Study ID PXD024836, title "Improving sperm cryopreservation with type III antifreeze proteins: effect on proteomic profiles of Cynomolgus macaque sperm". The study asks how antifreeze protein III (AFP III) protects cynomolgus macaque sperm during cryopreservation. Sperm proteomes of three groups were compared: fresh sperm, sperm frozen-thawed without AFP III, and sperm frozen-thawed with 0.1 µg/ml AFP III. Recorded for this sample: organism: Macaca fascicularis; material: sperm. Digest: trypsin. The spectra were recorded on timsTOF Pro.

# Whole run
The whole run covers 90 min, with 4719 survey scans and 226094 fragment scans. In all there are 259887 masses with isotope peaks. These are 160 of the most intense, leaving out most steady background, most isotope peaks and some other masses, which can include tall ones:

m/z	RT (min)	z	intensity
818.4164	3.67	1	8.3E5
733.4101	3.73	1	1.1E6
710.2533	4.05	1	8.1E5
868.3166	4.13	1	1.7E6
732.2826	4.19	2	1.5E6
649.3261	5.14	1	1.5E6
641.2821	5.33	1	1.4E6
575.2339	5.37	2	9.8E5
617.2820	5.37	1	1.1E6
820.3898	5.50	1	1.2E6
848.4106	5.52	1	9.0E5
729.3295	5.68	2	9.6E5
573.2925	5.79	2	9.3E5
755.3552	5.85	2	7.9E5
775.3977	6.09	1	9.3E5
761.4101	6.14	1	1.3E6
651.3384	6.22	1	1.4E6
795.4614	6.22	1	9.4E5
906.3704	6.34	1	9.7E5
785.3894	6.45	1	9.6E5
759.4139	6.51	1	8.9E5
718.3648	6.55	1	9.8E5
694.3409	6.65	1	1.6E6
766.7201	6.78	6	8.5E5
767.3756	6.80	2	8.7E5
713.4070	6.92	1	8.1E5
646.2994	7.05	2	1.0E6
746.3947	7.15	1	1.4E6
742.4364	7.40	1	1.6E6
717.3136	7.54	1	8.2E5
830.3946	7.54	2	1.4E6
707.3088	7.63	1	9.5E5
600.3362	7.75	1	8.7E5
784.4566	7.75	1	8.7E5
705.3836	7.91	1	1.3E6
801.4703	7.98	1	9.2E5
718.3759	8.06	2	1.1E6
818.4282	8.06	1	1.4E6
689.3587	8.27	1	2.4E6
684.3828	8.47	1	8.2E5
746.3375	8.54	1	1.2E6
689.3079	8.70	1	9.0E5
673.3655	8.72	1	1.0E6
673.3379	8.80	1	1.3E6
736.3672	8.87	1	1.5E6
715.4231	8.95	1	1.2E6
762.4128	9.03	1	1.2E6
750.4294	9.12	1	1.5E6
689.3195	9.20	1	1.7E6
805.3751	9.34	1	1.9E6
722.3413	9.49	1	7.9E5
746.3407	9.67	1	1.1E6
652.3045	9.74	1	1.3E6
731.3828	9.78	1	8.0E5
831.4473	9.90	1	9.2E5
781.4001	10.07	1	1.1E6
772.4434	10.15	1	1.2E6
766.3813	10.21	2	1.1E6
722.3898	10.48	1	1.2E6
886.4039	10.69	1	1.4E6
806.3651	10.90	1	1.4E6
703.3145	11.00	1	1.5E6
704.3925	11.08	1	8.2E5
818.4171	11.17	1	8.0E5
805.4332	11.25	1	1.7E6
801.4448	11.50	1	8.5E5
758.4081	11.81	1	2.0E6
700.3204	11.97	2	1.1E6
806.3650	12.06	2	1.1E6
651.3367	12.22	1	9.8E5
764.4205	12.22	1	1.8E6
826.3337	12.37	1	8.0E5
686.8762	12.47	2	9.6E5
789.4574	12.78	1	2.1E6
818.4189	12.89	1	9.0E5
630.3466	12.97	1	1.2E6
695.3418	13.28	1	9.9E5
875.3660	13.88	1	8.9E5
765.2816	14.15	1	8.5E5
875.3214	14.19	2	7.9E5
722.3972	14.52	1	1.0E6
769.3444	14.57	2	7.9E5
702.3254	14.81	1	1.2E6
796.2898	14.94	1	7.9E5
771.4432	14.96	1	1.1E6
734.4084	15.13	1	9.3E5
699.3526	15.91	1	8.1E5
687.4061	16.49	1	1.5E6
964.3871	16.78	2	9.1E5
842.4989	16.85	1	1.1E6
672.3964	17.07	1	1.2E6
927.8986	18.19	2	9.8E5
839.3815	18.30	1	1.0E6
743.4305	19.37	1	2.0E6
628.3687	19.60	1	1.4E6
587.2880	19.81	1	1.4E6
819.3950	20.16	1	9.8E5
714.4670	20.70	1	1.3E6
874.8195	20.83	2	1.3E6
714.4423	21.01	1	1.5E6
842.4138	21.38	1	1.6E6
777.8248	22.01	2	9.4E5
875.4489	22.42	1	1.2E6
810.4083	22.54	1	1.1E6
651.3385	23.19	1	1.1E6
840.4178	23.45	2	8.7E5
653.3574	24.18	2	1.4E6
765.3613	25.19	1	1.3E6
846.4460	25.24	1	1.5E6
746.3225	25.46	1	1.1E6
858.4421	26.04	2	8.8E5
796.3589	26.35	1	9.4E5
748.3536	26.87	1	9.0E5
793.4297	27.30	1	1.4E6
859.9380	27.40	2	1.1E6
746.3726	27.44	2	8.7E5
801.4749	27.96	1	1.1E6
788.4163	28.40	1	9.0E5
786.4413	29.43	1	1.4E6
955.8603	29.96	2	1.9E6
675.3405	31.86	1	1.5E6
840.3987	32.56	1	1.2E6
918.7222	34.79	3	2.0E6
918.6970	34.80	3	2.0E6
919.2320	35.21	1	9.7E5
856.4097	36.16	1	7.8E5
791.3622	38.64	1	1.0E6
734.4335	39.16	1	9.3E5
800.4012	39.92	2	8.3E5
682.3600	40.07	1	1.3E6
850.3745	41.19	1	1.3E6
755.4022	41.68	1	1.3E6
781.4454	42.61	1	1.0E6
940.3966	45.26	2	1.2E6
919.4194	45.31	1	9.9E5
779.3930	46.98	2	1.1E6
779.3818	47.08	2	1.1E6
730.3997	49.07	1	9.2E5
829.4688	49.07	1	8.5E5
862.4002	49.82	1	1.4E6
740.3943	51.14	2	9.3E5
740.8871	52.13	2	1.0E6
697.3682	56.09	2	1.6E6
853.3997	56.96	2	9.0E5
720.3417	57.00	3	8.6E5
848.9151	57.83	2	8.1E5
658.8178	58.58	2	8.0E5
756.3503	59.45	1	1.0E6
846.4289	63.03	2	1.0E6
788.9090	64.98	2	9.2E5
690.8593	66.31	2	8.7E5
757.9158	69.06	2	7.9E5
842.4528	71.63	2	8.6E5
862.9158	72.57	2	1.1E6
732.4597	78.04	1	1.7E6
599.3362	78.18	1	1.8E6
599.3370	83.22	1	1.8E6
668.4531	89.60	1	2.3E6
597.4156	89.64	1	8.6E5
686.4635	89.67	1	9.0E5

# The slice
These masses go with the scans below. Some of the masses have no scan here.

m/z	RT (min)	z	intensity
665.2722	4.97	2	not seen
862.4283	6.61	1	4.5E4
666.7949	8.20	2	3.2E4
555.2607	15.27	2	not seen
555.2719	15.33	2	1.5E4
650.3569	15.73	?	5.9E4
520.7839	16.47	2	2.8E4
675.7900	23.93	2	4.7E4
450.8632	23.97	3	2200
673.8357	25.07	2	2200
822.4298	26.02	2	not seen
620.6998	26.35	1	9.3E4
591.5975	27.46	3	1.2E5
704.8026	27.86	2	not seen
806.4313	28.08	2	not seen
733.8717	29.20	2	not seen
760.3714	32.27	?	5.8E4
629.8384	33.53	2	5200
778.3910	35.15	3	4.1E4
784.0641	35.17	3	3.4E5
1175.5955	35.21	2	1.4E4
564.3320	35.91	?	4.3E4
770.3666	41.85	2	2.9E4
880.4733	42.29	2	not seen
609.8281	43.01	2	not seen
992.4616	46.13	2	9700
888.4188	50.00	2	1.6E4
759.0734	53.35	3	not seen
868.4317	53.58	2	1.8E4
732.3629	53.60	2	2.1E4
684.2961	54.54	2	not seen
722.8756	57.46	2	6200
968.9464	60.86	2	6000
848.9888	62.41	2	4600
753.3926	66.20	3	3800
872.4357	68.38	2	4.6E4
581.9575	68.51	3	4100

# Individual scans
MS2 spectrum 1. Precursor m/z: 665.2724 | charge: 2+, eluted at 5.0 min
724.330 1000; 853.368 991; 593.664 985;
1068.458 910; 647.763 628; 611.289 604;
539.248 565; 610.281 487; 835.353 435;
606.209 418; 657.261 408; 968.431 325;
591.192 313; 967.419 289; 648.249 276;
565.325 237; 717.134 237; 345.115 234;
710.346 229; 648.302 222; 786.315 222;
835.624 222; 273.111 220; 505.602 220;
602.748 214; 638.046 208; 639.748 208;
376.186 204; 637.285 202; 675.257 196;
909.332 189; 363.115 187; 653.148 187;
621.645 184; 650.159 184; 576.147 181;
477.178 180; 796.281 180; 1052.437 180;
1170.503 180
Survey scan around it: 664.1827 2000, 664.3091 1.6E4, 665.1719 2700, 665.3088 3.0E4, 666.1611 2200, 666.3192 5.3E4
Call: C(+57.02)TTNENAYSNR (confidence 0.99)
Explained peaks: y(3) (376.19), y(4) (539.25), y(5) (610.28), y(6) (724.33), y(7) (853.37), y(8) (967.42), y(9) (1068.46), b(4) (477.18), b(5) (606.21), y(7)-H2O (835.35), b(3)-H2O (345.12), y(8) 13C (968.43)

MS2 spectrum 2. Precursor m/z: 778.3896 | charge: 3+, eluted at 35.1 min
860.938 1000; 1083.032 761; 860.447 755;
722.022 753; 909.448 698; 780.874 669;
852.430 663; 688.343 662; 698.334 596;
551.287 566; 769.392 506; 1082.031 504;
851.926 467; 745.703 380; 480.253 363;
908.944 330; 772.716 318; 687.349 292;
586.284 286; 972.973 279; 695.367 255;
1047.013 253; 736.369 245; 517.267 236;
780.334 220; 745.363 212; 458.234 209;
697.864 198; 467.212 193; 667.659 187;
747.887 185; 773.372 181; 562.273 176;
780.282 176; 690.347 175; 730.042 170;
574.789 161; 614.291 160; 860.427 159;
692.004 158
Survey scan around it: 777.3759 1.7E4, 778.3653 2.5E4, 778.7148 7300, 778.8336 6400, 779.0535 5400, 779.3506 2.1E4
Call: AVAFQN(-17.03)PQTHVIENLHAAAYR (confidence 0.25) / AVAFQNPQ(-17.03)THVIENLHAAAYR (confidence 0.10) / other (confidence 0.65)
Explained peaks (best match): y(4) (480.25), y(5) (551.29), y(6) (688.34), y(8)(2+) (458.23), y(13)(2+) (747.89), y(15)(2+) (860.45), y(16)(2+) (908.94), y(17)(2+) (972.97), y(19)(2+) (1082.03), b(5) (517.27), b(6) (614.29), y(15)-NH3(2+) (851.93), prec-NH3(3+) (772.72), y(15)-NH3(2+) 13C (852.43), y(16)(2+) 13C (909.45)

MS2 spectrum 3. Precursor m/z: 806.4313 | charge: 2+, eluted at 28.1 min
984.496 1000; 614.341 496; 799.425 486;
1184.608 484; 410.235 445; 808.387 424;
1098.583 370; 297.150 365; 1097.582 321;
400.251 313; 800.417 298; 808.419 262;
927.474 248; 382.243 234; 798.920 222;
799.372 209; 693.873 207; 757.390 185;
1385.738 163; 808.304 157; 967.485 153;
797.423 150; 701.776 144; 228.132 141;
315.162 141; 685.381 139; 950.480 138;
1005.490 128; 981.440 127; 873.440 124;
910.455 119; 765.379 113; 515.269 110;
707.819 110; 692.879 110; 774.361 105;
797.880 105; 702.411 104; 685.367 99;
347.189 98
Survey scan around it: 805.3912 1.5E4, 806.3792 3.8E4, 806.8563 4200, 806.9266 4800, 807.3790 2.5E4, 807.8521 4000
Call: VQSISLGQGQGPIAEK (confidence 0.99)
Explained peaks: y(3) (347.19), y(6) (614.34), y(8) (799.43), y(9) (927.47), y(10) (984.50), y(11) (1097.58), y(12) (1184.61), y(14)(2+) (692.88), b(2) (228.13), b(3) (315.16), b(5) (515.27), b(7) (685.38), y(9)-NH3 (910.46), y(10)-NH3 (967.49), b(3)-H2O (297.15), b(4)-H2O (410.24), prec-H2O(2+) (797.42), y(11) 13C (1098.58)

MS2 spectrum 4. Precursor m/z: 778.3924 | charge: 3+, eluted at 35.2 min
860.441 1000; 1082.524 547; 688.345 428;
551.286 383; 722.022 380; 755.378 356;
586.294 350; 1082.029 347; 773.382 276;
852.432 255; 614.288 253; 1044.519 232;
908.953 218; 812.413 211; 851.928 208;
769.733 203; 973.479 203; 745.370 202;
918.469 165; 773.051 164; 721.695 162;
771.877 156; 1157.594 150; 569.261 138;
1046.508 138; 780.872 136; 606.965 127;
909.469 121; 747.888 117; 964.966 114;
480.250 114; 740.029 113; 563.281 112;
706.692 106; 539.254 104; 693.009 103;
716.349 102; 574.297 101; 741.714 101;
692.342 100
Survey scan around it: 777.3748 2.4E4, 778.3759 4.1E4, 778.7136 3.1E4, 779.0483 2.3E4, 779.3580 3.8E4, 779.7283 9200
Call: AVAFQN(-17.03)PQTHVIENLHAAAYR (confidence 0.65) / AVAFQNPQ(-17.03)THVIENLHAAAYR (confidence 0.05) / other (confidence 0.30)
Explained peaks (best match): y(4) (480.25), y(5) (551.29), y(6) (688.35), y(9) (1044.52), y(10) (1157.59), y(13)(2+) (747.89), y(15)(2+) (860.44), y(16)(2+) (908.95), y(18)(2+) (1046.51), y(19)(2+) (1082.03), b(6) (614.29), b(10)(2+) (539.25), y(15)-NH3(2+) (851.93), a(6) (586.29), y(15)-NH3(2+) 13C (852.43), y(19)(2+) 13C (1082.52)

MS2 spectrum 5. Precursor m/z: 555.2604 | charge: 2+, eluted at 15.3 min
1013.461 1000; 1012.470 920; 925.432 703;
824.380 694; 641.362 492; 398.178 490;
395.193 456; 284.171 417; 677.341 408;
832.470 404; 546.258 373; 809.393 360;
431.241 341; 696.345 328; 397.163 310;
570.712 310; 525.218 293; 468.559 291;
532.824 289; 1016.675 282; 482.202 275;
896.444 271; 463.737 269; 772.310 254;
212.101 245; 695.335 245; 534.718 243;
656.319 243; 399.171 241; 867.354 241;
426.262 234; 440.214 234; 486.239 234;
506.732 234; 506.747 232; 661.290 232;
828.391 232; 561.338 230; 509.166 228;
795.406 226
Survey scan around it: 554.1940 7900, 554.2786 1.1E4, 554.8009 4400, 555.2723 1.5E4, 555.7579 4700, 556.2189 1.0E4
Call: PSTETYFHK (confidence 0.98)
Explained peaks: y(2) (284.17), y(3) (431.24), y(6) (824.38), y(7) (925.43), y(8) (1012.47), y(8)(2+) (506.75), y(5)-H2O (677.34), b(6)-H2O (661.29), prec-H2O(2+) (546.26)

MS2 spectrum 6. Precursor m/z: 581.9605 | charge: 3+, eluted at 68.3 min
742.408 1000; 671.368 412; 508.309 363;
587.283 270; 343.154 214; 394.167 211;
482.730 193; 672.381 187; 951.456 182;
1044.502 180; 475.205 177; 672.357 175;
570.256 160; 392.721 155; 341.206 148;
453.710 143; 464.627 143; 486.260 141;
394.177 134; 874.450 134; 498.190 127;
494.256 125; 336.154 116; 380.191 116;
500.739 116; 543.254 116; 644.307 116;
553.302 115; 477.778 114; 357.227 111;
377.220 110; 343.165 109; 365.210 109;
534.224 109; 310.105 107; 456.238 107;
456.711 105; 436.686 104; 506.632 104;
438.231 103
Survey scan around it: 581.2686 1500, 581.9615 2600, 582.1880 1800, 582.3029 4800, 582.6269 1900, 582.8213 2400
Call: VNEMIIGGGMAYTFLK (confidence 0.90)
Explained peaks: y(4) (508.31), y(5) (671.37), y(6) (742.41), y(9)(2+) (494.26), y(10) (1044.50), b(3) (343.17), b(5) (587.28), b(5)-NH3 (570.26), internal-AYT (336.15)

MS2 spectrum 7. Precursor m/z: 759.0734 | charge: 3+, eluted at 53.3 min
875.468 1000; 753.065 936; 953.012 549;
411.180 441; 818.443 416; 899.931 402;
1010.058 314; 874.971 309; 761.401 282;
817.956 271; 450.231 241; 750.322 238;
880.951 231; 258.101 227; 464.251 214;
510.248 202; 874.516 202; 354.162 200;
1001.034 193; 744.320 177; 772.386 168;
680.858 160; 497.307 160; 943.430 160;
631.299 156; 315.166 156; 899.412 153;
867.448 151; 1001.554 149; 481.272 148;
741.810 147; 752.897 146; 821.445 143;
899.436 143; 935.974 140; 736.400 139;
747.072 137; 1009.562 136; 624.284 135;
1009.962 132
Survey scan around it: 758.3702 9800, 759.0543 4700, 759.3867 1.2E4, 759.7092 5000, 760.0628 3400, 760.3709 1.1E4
Call: QELGVNLYEVQQHLVHLQK (confidence 0.90)
Explained peaks: y(7) (874.52), y(12)(2+) (761.40), y(13)(2+) (817.96), y(14)(2+) (874.97), y(16)(2+) (953.01), y(17)(2+) (1009.56), b(17)(2+) (1001.03), y(12)-NH3(2+) (752.90), b(3)-NH3 (354.16), b(4)-NH3 (411.18), b(5)-NH3 (510.25), b(6)-NH3 (624.28), b(7)-H2O (736.40), b(15)-NH3(2+) (867.45), b(16)-NH3(2+) (935.97), prec-H2O(3+) (753.07), y(17)(2+) 13C (1010.06)

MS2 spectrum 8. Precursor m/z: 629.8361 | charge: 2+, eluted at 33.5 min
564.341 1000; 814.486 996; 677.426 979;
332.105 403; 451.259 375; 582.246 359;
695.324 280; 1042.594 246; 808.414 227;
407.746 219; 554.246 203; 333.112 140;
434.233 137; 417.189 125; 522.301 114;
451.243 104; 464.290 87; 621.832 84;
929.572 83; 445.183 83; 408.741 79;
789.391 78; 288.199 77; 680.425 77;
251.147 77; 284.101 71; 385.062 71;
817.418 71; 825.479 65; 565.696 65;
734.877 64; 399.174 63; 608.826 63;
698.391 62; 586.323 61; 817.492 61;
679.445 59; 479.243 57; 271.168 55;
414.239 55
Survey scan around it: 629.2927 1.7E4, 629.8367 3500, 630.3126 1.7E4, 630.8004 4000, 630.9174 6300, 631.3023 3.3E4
Call: SEDIHIIYIR (confidence 0.95)
Explained peaks: y(2) (288.20), y(3) (451.26), y(4) (564.34), y(5) (677.43), y(6) (814.49), y(6)(2+) (407.75), y(7)(2+) (464.29), y(8) (1042.59), y(9)(2+) (586.32), b(3) (332.11), b(4) (445.18), b(5) (582.25), b(6) (695.32), b(7) (808.41), y(2)-NH3 (271.17), y(3)-NH3 (434.23), internal-IH (251.15)

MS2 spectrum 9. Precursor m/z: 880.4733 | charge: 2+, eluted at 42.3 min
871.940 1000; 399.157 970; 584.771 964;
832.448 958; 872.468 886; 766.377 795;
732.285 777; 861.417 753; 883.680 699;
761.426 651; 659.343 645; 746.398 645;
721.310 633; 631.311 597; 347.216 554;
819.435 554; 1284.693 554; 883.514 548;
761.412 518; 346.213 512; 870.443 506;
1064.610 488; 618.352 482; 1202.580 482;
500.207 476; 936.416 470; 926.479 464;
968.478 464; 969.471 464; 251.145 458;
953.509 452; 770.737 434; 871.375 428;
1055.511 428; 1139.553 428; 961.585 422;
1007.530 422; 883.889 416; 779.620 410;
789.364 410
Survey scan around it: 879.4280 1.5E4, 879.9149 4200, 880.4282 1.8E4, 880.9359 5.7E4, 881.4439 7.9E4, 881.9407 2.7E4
Call: not identified

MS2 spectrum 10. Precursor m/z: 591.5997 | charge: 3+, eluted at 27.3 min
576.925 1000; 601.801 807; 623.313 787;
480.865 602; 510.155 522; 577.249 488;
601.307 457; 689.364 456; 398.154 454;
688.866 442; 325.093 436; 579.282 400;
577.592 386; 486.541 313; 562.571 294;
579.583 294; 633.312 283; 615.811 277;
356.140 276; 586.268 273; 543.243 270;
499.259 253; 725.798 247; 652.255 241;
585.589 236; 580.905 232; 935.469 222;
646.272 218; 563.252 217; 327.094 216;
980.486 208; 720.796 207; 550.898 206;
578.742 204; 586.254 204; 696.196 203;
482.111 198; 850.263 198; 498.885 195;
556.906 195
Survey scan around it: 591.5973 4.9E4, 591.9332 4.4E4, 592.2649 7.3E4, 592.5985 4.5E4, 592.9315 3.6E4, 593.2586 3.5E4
Call: not identified

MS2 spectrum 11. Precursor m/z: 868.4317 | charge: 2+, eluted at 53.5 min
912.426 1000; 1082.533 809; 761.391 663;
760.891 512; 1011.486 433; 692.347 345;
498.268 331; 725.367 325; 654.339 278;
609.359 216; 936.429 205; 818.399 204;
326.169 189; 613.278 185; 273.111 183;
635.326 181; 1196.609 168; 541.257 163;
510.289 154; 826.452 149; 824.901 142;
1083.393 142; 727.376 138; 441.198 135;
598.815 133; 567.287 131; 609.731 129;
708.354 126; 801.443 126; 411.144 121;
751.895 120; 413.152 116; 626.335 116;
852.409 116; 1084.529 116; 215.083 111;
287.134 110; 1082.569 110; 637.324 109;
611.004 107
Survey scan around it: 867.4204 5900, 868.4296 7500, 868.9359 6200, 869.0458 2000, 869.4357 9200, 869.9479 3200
Call: TNPDLLAVGYGHFGFK (confidence 0.99)
Explained peaks: y(4) (498.27), y(5) (635.33), y(6) (692.35), y(8) (912.43), y(9) (1011.49), y(10) (1082.53), y(14)(2+) (760.89), b(5) (541.26), b(6) (654.34), b(7) (725.37), y(14)-H2O(2+) (751.90), b(4)-NH3 (411.14), b(7)-NH3 (708.35), b(11)-NH3 (1084.53), internal-PDL (326.17), internal-PDLLA (510.29), internal-PDLLAV (609.36), y(14)(2+) 13C (761.39)

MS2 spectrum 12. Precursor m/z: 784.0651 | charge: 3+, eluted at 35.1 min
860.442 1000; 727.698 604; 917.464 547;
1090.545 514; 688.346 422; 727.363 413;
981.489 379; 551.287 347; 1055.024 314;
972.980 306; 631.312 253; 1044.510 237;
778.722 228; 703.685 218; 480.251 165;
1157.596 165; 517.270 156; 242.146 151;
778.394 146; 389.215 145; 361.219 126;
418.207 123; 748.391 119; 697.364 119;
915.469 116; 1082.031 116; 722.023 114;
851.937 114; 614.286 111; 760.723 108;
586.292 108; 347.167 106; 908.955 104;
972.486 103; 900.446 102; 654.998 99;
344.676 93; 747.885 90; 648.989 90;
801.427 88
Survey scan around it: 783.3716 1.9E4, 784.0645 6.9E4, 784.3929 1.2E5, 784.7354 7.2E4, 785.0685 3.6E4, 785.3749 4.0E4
Call: AVAFQNPQTHVIENLHAAAYR (confidence 0.99)
Explained peaks: y(4) (480.25), y(5) (551.29), y(6) (688.35), y(6)(2+) (344.68), y(7) (801.43), y(8) (915.47), y(9) (1044.51), y(10) (1157.60), y(12)(2+) (697.36), y(13)(2+) (747.89), y(15)(2+) (860.44), y(16)(2+) (917.46), y(17)(2+) (981.49), y(18)(2+) (1055.02), y(18)(3+) (703.69), y(19)(2+) (1090.55), y(19)(3+) (727.36), b(3) (242.15), b(4) (389.22), b(5) (517.27), b(6) (631.31), b(16)(2+) (900.45), y(16)-NH3(2+) (908.96), y(17)-H2O(2+) (972.49), y(17)-NH3(2+) (972.98), y(19)-NH3(2+) (1082.03), b(6)-NH3 (614.29), a(4) (361.22), prec-NH3(3+) (778.39), internal-AFQ (347.17), y(19)(3+) 13C (727.70), y(13)(2+) 13C (748.39), prec-NH3(3+) 13C (778.72)

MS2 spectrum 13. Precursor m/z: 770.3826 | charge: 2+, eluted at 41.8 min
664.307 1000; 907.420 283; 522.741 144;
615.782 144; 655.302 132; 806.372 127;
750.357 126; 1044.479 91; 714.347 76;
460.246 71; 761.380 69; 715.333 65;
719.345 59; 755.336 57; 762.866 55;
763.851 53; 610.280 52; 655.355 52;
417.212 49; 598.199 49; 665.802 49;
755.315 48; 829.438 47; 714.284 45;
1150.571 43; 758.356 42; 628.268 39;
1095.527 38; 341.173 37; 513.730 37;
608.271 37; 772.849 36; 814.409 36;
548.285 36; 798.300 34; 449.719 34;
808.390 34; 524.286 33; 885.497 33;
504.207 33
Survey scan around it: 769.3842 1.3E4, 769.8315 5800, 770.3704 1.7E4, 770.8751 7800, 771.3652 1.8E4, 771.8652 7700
Call: IVPWHTSMQVADR (confidence 0.99)
Explained peaks: y(4) (460.25), y(6) (719.35), y(7) (806.37), y(8) (907.42), y(9) (1044.48), y(9)(2+) (522.74), y(10)(2+) (615.78), y(11)(2+) (664.31), y(11)-H2O(2+) (655.30), prec-H2O(2+) (761.38)

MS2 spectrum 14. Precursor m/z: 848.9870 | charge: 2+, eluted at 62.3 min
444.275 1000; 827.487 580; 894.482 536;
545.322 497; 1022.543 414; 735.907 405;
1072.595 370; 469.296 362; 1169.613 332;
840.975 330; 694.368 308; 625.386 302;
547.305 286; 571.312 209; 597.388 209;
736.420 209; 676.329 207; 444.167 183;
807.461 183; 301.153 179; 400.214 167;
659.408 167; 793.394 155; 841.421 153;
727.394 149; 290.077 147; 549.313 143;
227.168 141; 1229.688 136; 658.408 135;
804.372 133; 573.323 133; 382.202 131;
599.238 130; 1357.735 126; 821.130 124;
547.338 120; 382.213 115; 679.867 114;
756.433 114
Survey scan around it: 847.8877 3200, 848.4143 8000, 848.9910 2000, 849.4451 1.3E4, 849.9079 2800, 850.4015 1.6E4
Call: LLLEGVENK(+43.01)LTPSLK (confidence 0.90)
Explained peaks: y(4) (444.28), y(5) (545.32), y(6) (658.41), y(9) (1072.60), y(12) (1357.74), y(13)(2+) (735.91), b(4) (469.30), b(6) (625.39), y(13)-NH3(2+) (727.39), b(7)-H2O (736.42), b(9)-NH3 (1022.54), a(6) (597.39)

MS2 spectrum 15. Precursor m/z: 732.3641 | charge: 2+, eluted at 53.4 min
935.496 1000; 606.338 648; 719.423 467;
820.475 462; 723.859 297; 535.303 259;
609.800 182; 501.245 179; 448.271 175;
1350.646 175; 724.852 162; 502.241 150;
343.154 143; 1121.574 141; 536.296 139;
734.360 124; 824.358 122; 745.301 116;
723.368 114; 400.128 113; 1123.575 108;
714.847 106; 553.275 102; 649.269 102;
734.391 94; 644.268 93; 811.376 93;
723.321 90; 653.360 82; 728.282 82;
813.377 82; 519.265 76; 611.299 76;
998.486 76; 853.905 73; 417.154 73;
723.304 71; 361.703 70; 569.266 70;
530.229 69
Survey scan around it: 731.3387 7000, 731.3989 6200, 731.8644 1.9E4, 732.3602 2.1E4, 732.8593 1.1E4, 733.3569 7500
Call: LDNWDTLASTLSK (confidence 0.99)
Explained peaks: y(4) (448.27), y(5) (535.30), y(6) (606.34), y(7) (719.42), y(8) (820.48), y(9) (935.50), y(10) (1121.57), y(12) (1350.65), b(3) (343.15), b(5) (644.27), b(6) (745.30), y(11)-NH3(2+) (609.80), b(6)-NH3 (728.28), prec-H2O(2+) (723.37), prec-NH3(2+) (723.86)

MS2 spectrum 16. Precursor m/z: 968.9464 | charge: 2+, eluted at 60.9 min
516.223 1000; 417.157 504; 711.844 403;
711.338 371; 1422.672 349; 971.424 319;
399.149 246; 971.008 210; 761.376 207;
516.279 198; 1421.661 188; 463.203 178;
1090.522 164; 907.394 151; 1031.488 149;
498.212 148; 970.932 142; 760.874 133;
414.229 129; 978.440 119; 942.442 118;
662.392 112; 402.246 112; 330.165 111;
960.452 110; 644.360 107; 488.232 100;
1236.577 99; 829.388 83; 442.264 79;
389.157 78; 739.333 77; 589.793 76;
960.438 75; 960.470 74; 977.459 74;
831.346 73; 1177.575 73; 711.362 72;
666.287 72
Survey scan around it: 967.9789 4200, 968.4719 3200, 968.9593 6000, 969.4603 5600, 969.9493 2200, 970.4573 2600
Call: DATEVPFSIATDNLQC(+57.02)R (confidence 0.90)
Explained peaks: y(3) (463.20), y(9) (1090.52), y(12) (1421.66), y(12)(2+) (711.34), y(13)(2+) (760.87), b(4) (417.16), b(5) (516.22), b(9) (960.47), b(10) (1031.49), b(4)-H2O (399.15), b(5)-H2O (498.21), b(9)-H2O (942.44), a(5) (488.23), prec-NH3(2+) (960.44), internal-TEV (330.17), internal-PFSIA (516.28), y(12)(2+) 13C (711.84), y(13)(2+) 13C (761.38)

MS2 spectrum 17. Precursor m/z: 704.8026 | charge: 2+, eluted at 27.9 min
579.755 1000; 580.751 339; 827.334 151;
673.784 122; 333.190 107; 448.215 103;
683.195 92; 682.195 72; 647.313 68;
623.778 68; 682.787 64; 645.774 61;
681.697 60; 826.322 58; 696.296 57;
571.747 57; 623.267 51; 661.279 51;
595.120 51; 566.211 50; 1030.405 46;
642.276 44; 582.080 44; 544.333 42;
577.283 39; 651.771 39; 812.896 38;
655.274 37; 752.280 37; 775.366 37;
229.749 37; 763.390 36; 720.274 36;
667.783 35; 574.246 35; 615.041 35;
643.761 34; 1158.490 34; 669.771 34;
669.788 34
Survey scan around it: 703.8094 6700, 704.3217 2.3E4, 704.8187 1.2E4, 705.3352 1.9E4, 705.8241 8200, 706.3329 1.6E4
Call: YSPGDNQAQDWK (confidence 0.99)
Explained peaks: y(2) (333.19), y(3) (448.22), y(5) (647.31), y(6) (775.37), y(10) (1158.49), y(10)(2+) (579.76), y(11)(2+) (623.27), prec-NH3(2+) (696.30)

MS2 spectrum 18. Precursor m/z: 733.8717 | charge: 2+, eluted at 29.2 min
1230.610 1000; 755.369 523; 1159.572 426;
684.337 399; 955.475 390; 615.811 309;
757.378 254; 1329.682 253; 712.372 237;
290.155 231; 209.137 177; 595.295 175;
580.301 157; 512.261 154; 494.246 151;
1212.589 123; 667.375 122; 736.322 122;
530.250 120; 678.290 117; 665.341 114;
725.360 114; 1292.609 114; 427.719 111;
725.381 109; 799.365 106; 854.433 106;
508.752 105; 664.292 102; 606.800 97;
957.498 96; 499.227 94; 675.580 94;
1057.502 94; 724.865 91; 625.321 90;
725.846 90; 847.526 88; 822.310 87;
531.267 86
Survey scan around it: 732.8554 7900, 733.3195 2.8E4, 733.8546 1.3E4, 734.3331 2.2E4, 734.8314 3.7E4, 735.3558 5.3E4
Call: HVAGFTVAHDVSAR (confidence 0.99)
Explained peaks: y(6) (684.34), y(7) (755.37), y(8) (854.43), y(8)(2+) (427.72), y(9) (955.48), y(11) (1159.57), y(11)(2+) (580.30), y(12) (1230.61), y(12)(2+) (615.81), y(13) (1329.68), y(13)(2+) (665.34), b(5) (512.26), b(7) (712.37), b(13) (1292.61), y(5)-NH3 (530.25), y(12)-H2O (1212.59), y(12)-H2O(2+) (606.80), b(3)-H2O (290.16), b(5)-H2O (494.25), b(6)-H2O (595.30), a(2) (209.14), prec-H2O(2+) (724.87), prec-NH3(2+) (725.36)

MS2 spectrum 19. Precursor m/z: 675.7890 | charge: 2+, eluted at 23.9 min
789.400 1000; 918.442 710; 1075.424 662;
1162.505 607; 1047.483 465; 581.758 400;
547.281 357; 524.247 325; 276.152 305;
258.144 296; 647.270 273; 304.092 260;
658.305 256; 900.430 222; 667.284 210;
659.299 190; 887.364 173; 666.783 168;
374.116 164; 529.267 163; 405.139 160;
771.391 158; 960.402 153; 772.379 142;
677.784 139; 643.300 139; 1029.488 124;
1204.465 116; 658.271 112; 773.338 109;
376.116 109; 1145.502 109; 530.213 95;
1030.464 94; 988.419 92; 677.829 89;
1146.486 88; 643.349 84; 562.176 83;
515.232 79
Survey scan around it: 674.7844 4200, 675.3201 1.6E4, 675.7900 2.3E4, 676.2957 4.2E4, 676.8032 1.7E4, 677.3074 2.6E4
Call: GMDEELERDEK (confidence 0.99)
Explained peaks: y(2) (276.15), y(4) (547.28), y(6) (789.40), y(7) (918.44), y(8) (1047.48), y(8)(2+) (524.25), y(9) (1162.51), y(9)(2+) (581.76), y(10)(2+) (647.27), b(3) (304.09), b(5) (562.18), b(8) (960.40), b(9) (1075.42), b(10) (1204.47), y(2)-H2O (258.14), y(4)-H2O (529.27), y(5)-H2O (658.31), y(5)-NH3 (659.30), y(6)-H2O (771.39), y(6)-NH3 (772.38), y(7)-H2O (900.43), y(8)-NH3 (1030.46), prec-H2O(2+) (666.78), prec-NH3(2+) (667.28), internal-DEE (374.12), internal-ERDE (530.21)

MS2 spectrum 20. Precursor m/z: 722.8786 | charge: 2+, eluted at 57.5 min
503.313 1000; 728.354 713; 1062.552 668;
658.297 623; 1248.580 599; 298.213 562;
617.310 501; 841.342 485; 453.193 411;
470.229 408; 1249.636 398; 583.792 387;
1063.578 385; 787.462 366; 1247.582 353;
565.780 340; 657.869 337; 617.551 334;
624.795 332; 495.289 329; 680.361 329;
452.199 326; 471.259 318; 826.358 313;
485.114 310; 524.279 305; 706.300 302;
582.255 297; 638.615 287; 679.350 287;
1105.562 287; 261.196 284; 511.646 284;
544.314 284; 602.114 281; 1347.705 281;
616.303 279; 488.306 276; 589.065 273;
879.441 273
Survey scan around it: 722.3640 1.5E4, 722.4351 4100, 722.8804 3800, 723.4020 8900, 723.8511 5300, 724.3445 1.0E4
Call: PVWSGMNVAGVSLK (confidence 0.70) / other (confidence 0.30)
Explained peaks: y(5) (503.31), y(8) (787.46), y(11) (1062.55), y(13) (1347.71), b(6) (658.30), y(12)-NH3(2+) (616.30)

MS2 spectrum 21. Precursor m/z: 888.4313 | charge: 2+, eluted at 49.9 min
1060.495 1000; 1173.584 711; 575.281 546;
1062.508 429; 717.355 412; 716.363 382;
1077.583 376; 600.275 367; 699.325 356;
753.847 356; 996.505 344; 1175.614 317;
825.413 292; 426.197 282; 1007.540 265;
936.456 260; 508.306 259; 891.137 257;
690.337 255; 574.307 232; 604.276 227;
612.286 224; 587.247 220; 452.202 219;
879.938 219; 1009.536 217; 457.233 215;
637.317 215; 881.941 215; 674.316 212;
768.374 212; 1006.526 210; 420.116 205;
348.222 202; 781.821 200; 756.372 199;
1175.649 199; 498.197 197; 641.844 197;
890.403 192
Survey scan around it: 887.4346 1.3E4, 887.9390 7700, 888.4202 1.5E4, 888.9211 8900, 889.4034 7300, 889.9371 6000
Call: VNEM(+15.99)IIGGGM(+15.99)AYTFLK (confidence 0.90)
Explained peaks: y(4) (508.31), y(10) (1060.50), y(11) (1173.58), y(13)(2+) (717.36), b(6) (716.36), y(10)-CH4SO (996.51), b(4)-CH4SO (426.20), b(6)-NH3 (699.33)

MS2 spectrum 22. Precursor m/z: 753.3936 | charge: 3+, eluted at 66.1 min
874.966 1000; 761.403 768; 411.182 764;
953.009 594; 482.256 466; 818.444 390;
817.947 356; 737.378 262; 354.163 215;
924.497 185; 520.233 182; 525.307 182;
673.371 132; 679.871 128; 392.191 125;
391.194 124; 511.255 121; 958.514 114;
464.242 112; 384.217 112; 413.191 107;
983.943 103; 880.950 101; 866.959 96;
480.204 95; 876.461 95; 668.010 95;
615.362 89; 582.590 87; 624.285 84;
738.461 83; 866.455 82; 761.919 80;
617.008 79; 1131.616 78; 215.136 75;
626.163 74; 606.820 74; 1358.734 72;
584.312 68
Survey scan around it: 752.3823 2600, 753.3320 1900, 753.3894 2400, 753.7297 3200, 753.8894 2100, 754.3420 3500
Compared with scan 7, the neutral mass is about 17.04 Da lighter. Shared peaks include scan 7's y(12)(2+), y(13)(2+), y(14)(2+) and y(16)(2+).
Call: (-17.03)-QELGVNLYEVQQHLVHLQK (confidence 0.90)
Explained peaks: y(4) (525.31), y(11) (1358.73), y(11)(2+) (679.87), y(12)(2+) (761.40), y(13)(2+) (817.95), y(14)(2+) (874.97), y(15)(2+) (924.50), y(16)(2+) (953.01), y(17)(3+) (673.37), b(3) (354.16), b(4) (411.18), b(6) (624.29), b(7) (737.38), y(14)-NH3(2+) (866.46), internal-LGVN (384.22), internal-NLY (391.19), internal-NLYE (520.23), y(13)(2+) 13C (818.44), y(14)-NH3(2+) 13C (866.96)

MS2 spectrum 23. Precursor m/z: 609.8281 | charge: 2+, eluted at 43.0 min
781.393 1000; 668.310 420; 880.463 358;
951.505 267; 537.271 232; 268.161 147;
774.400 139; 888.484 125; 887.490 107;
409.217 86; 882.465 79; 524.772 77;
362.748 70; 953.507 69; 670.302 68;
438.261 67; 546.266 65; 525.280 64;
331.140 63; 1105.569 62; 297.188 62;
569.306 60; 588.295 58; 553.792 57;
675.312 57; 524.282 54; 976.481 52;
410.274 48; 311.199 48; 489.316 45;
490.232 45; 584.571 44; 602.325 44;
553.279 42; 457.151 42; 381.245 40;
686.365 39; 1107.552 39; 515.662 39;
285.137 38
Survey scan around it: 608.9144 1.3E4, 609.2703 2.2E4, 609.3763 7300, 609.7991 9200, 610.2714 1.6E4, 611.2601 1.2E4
Call: LGPAVLMQAYR (confidence 0.99)
Explained peaks: y(3) (409.22), y(4) (537.27), y(5) (668.31), y(6) (781.39), y(7) (880.46), y(8) (951.51), y(9)(2+) (524.77), y(10) (1105.57), b(3) (268.16), b(5) (438.26), a(5) (410.27), internal-MQA (331.14), internal-PAVL (381.25)

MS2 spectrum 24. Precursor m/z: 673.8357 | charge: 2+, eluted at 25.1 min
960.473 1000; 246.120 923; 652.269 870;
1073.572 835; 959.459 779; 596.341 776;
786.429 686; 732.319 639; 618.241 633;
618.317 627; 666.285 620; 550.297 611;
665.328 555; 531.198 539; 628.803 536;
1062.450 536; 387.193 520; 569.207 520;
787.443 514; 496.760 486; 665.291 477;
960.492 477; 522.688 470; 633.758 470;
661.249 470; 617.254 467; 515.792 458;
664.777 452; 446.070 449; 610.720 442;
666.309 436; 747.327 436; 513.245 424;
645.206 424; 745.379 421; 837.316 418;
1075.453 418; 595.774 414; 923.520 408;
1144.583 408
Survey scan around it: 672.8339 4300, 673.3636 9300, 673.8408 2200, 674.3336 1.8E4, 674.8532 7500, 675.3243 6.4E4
Call: unassigned

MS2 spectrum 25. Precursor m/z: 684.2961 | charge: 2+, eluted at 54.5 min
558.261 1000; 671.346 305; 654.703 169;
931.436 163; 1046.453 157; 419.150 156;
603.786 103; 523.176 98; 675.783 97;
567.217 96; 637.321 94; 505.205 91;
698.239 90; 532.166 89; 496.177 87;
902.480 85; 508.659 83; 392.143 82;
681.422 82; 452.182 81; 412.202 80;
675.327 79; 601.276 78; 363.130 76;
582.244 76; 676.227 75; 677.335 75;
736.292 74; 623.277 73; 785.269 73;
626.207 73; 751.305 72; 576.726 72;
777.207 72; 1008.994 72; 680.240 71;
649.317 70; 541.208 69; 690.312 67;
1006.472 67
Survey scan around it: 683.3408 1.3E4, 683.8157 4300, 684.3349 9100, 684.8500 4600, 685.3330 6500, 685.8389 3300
Call: SSFDEMLPGTHF (confidence 0.80) / other (confidence 0.20)
Explained peaks: y(5) (558.26), y(6) (671.35), y(8) (931.44), y(9) (1046.45), b(4)-H2O (419.15), prec-NH3(2+) (675.78), internal-FDE (392.14)

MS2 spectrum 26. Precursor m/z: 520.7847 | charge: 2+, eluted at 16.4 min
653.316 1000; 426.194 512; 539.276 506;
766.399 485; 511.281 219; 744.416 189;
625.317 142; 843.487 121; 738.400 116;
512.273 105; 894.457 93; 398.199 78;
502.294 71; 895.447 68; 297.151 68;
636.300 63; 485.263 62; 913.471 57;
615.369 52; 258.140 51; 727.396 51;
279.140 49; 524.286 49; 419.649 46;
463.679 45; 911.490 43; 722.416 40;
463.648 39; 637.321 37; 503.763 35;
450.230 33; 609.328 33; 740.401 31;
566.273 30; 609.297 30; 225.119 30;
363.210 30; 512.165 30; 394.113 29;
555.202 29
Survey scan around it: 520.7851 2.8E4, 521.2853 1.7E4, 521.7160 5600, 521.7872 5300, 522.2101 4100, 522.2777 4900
Call: QS(-18.01)VEINLQK (confidence 0.85) / other (confidence 0.15)
Explained peaks: y(4) (502.29), y(5) (615.37), y(6) (744.42), y(7) (843.49), b(3) (297.15), b(4) (426.19), b(5) (539.28), b(6) (653.32), b(7) (766.40), b(8) (894.46), y(2)-NH3 (258.14), y(4)-NH3 (485.26), y(6)-NH3 (727.40), b(3)-H2O (279.14), a(4) (398.20), a(5) (511.28), prec-NH3(2+) (512.27)

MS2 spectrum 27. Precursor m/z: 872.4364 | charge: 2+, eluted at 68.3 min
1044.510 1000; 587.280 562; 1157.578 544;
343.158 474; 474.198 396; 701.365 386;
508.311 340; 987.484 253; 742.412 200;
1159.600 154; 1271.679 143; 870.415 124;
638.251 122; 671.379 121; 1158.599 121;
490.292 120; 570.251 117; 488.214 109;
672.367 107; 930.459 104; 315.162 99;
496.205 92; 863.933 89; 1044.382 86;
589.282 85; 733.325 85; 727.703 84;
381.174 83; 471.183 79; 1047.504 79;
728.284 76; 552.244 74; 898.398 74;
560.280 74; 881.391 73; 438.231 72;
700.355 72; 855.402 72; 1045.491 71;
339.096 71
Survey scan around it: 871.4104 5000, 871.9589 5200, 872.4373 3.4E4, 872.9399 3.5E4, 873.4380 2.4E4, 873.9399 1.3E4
Same neutral mass as scan 6, in a different charge state and at about the same time. The peaks in common include scan 6's b(3), b(5), y(4), y(5), y(6) and y(10).
Call: VNEMIIGGGMAYTFLK (confidence 0.99)
Explained peaks: y(4) (508.31), y(5) (671.38), y(6) (742.41), y(8) (930.46), y(9) (987.48), y(10) (1044.51), y(11) (1157.58), y(13)(2+) (701.37), b(3) (343.16), b(4) (474.20), b(5) (587.28), b(6) (700.36), y(4)-H2O (490.29), b(5)-NH3 (570.25), a(3) (315.16), a(6) (672.37), prec-NH3(2+) (863.93), internal-NEMI (488.21)

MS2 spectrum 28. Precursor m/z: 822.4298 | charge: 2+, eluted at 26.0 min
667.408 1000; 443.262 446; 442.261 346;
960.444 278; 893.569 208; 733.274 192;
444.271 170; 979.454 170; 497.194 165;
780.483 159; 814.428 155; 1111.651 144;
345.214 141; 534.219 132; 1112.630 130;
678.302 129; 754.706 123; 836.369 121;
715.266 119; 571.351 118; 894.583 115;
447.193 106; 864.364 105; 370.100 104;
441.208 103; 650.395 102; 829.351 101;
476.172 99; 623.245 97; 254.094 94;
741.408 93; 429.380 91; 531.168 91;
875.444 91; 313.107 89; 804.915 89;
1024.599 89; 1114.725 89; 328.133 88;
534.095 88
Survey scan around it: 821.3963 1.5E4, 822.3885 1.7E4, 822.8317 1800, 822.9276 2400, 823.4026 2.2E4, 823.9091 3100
Call: GEASTSSMLIPKPPTK (confidence 0.90)
Explained peaks: y(3) (345.21), y(4) (442.26), y(6) (667.41), y(7) (780.48), y(8) (893.57), y(9) (1024.60), y(10) (1111.65), b(9) (864.36), b(8)-H2O (733.27), a(9) (836.37)

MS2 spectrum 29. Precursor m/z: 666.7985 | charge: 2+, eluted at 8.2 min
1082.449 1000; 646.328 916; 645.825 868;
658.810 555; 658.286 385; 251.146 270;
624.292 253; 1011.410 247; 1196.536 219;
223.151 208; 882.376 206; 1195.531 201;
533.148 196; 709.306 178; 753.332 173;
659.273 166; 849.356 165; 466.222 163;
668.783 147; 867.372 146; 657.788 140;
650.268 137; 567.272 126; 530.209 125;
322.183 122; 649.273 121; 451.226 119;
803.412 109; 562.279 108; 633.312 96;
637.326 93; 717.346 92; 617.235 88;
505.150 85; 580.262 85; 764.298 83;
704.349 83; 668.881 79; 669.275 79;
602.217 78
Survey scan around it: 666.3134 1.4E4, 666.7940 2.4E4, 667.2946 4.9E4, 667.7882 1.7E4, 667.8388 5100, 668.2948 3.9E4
Call: HLAEEEGTFGDK (confidence 0.99)
Explained peaks: y(4) (466.22), y(5) (567.27), y(6) (624.29), y(7) (753.33), y(8) (882.38), y(9) (1011.41), y(10) (1082.45), y(11) (1195.53), b(2) (251.15), b(3) (322.18), b(4) (451.23), b(5) (580.26), b(6) (709.31), b(8) (867.37), b(8)-H2O (849.36), a(2) (223.15), prec-H2O(2+) (657.79), prec-NH3(2+) (658.29), y(11) 13C (1196.54)

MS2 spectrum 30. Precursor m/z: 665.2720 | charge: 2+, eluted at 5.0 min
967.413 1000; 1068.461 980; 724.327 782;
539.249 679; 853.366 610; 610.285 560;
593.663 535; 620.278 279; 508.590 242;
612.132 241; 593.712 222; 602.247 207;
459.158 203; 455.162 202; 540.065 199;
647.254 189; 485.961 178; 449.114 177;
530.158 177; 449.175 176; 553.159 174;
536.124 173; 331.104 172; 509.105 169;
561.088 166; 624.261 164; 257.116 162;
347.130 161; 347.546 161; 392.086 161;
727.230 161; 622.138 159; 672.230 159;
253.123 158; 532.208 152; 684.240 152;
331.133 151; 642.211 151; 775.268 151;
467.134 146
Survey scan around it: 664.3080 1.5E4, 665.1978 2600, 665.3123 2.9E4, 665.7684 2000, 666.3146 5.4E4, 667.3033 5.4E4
The same precursor as scan 1 and at about the same time. The peaks in common include that scan's y(4), y(5), y(6), y(7), y(8) and y(9).
Call: C(+57.02)TTNENAYSNR (confidence 0.99)
Explained peaks: y(4) (539.25), y(5) (610.29), y(6) (724.33), y(7) (853.37), y(8) (967.41), y(9) (1068.46), b(4)-H2O (459.16)

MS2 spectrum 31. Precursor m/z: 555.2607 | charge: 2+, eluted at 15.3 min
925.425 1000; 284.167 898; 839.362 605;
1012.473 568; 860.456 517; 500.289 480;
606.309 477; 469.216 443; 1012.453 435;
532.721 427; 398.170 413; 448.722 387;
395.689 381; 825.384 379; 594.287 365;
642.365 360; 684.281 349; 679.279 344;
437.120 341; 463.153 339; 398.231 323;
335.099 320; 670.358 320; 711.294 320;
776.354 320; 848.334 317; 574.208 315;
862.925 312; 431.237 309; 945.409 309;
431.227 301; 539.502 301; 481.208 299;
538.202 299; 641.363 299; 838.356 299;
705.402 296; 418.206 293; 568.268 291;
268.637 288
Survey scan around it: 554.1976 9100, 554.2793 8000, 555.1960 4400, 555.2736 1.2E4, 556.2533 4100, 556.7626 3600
Same precursor as scan 5 and at about the same time. Recurring here: that scan's y(2), y(3), y(7) and y(8).
Call: PSTETYFHK (confidence 0.95)
Explained peaks: y(2) (284.17), y(3) (431.24), y(7) (925.43), y(8) (1012.47), b(8)-H2O (945.41)

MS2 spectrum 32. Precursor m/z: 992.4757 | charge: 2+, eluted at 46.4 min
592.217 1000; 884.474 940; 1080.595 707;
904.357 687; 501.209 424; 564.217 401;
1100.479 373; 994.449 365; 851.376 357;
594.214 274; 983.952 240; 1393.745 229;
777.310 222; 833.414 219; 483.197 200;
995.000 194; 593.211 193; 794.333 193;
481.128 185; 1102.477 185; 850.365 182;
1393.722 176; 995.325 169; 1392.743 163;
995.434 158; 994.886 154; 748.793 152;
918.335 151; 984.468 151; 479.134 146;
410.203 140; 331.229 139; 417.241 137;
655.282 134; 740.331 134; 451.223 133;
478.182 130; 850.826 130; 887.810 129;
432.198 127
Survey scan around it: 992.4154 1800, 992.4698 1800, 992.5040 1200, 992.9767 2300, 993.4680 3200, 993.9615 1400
Call: C(+57.02)ASC(+57.02)LPSQPVPIQELER (confidence 0.90)
Explained peaks: y(3) (417.24), y(7) (884.47), y(9) (1080.60), y(12) (1392.74), b(4) (479.13), b(5) (592.22), b(8) (904.36), b(10) (1100.48), internal-PSQP (410.20), y(12) 13C (1393.75)

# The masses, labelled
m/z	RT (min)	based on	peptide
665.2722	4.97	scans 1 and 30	C(+57.02)TTNENAYSNR
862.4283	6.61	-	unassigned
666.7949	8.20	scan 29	HLAEEEGTFGDK
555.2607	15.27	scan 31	PSTETYFHK
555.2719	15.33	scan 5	PSTETYFHK
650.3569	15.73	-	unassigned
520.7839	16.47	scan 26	QS(-18.01)VEINLQK
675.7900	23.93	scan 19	GMDEELERDEK
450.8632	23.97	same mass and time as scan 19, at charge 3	GMDEELERDEK
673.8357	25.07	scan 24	unassigned
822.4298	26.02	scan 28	GEASTSSMLIPKPPTK
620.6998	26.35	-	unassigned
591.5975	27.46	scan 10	unassigned
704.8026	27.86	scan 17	YSPGDNQAQDWK
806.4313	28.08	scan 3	VQSISLGQGQGPIAEK
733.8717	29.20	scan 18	HVAGFTVAHDVSAR
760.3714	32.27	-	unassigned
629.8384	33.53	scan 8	SEDIHIIYIR
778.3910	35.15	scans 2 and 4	AVAFQN(-17.03)PQTHVIENLHAAAYR (uncertain)
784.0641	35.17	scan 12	AVAFQNPQTHVIENLHAAAYR
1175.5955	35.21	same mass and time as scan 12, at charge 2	AVAFQNPQTHVIENLHAAAYR
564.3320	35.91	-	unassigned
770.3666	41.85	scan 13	IVPWHTSMQVADR
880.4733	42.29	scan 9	unassigned
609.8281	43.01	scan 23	LGPAVLMQAYR
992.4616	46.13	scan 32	C(+57.02)ASC(+57.02)LPSQPVPIQELER
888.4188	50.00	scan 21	VNEM(+15.99)IIGGGM(+15.99)AYTFLK
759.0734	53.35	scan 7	QELGVNLYEVQQHLVHLQK
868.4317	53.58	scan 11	TNPDLLAVGYGHFGFK
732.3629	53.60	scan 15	LDNWDTLASTLSK
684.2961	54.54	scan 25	SSFDEMLPGTHF (uncertain)
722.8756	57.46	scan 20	PVWSGMNVAGVSLK (uncertain)
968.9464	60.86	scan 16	DATEVPFSIATDNLQC(+57.02)R
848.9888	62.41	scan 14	LLLEGVENK(+43.01)LTPSLK
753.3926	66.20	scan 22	(-17.03)-QELGVNLYEVQQHLVHLQK
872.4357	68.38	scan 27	VNEMIIGGGMAYTFLK
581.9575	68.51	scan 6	VNEMIIGGGMAYTFLK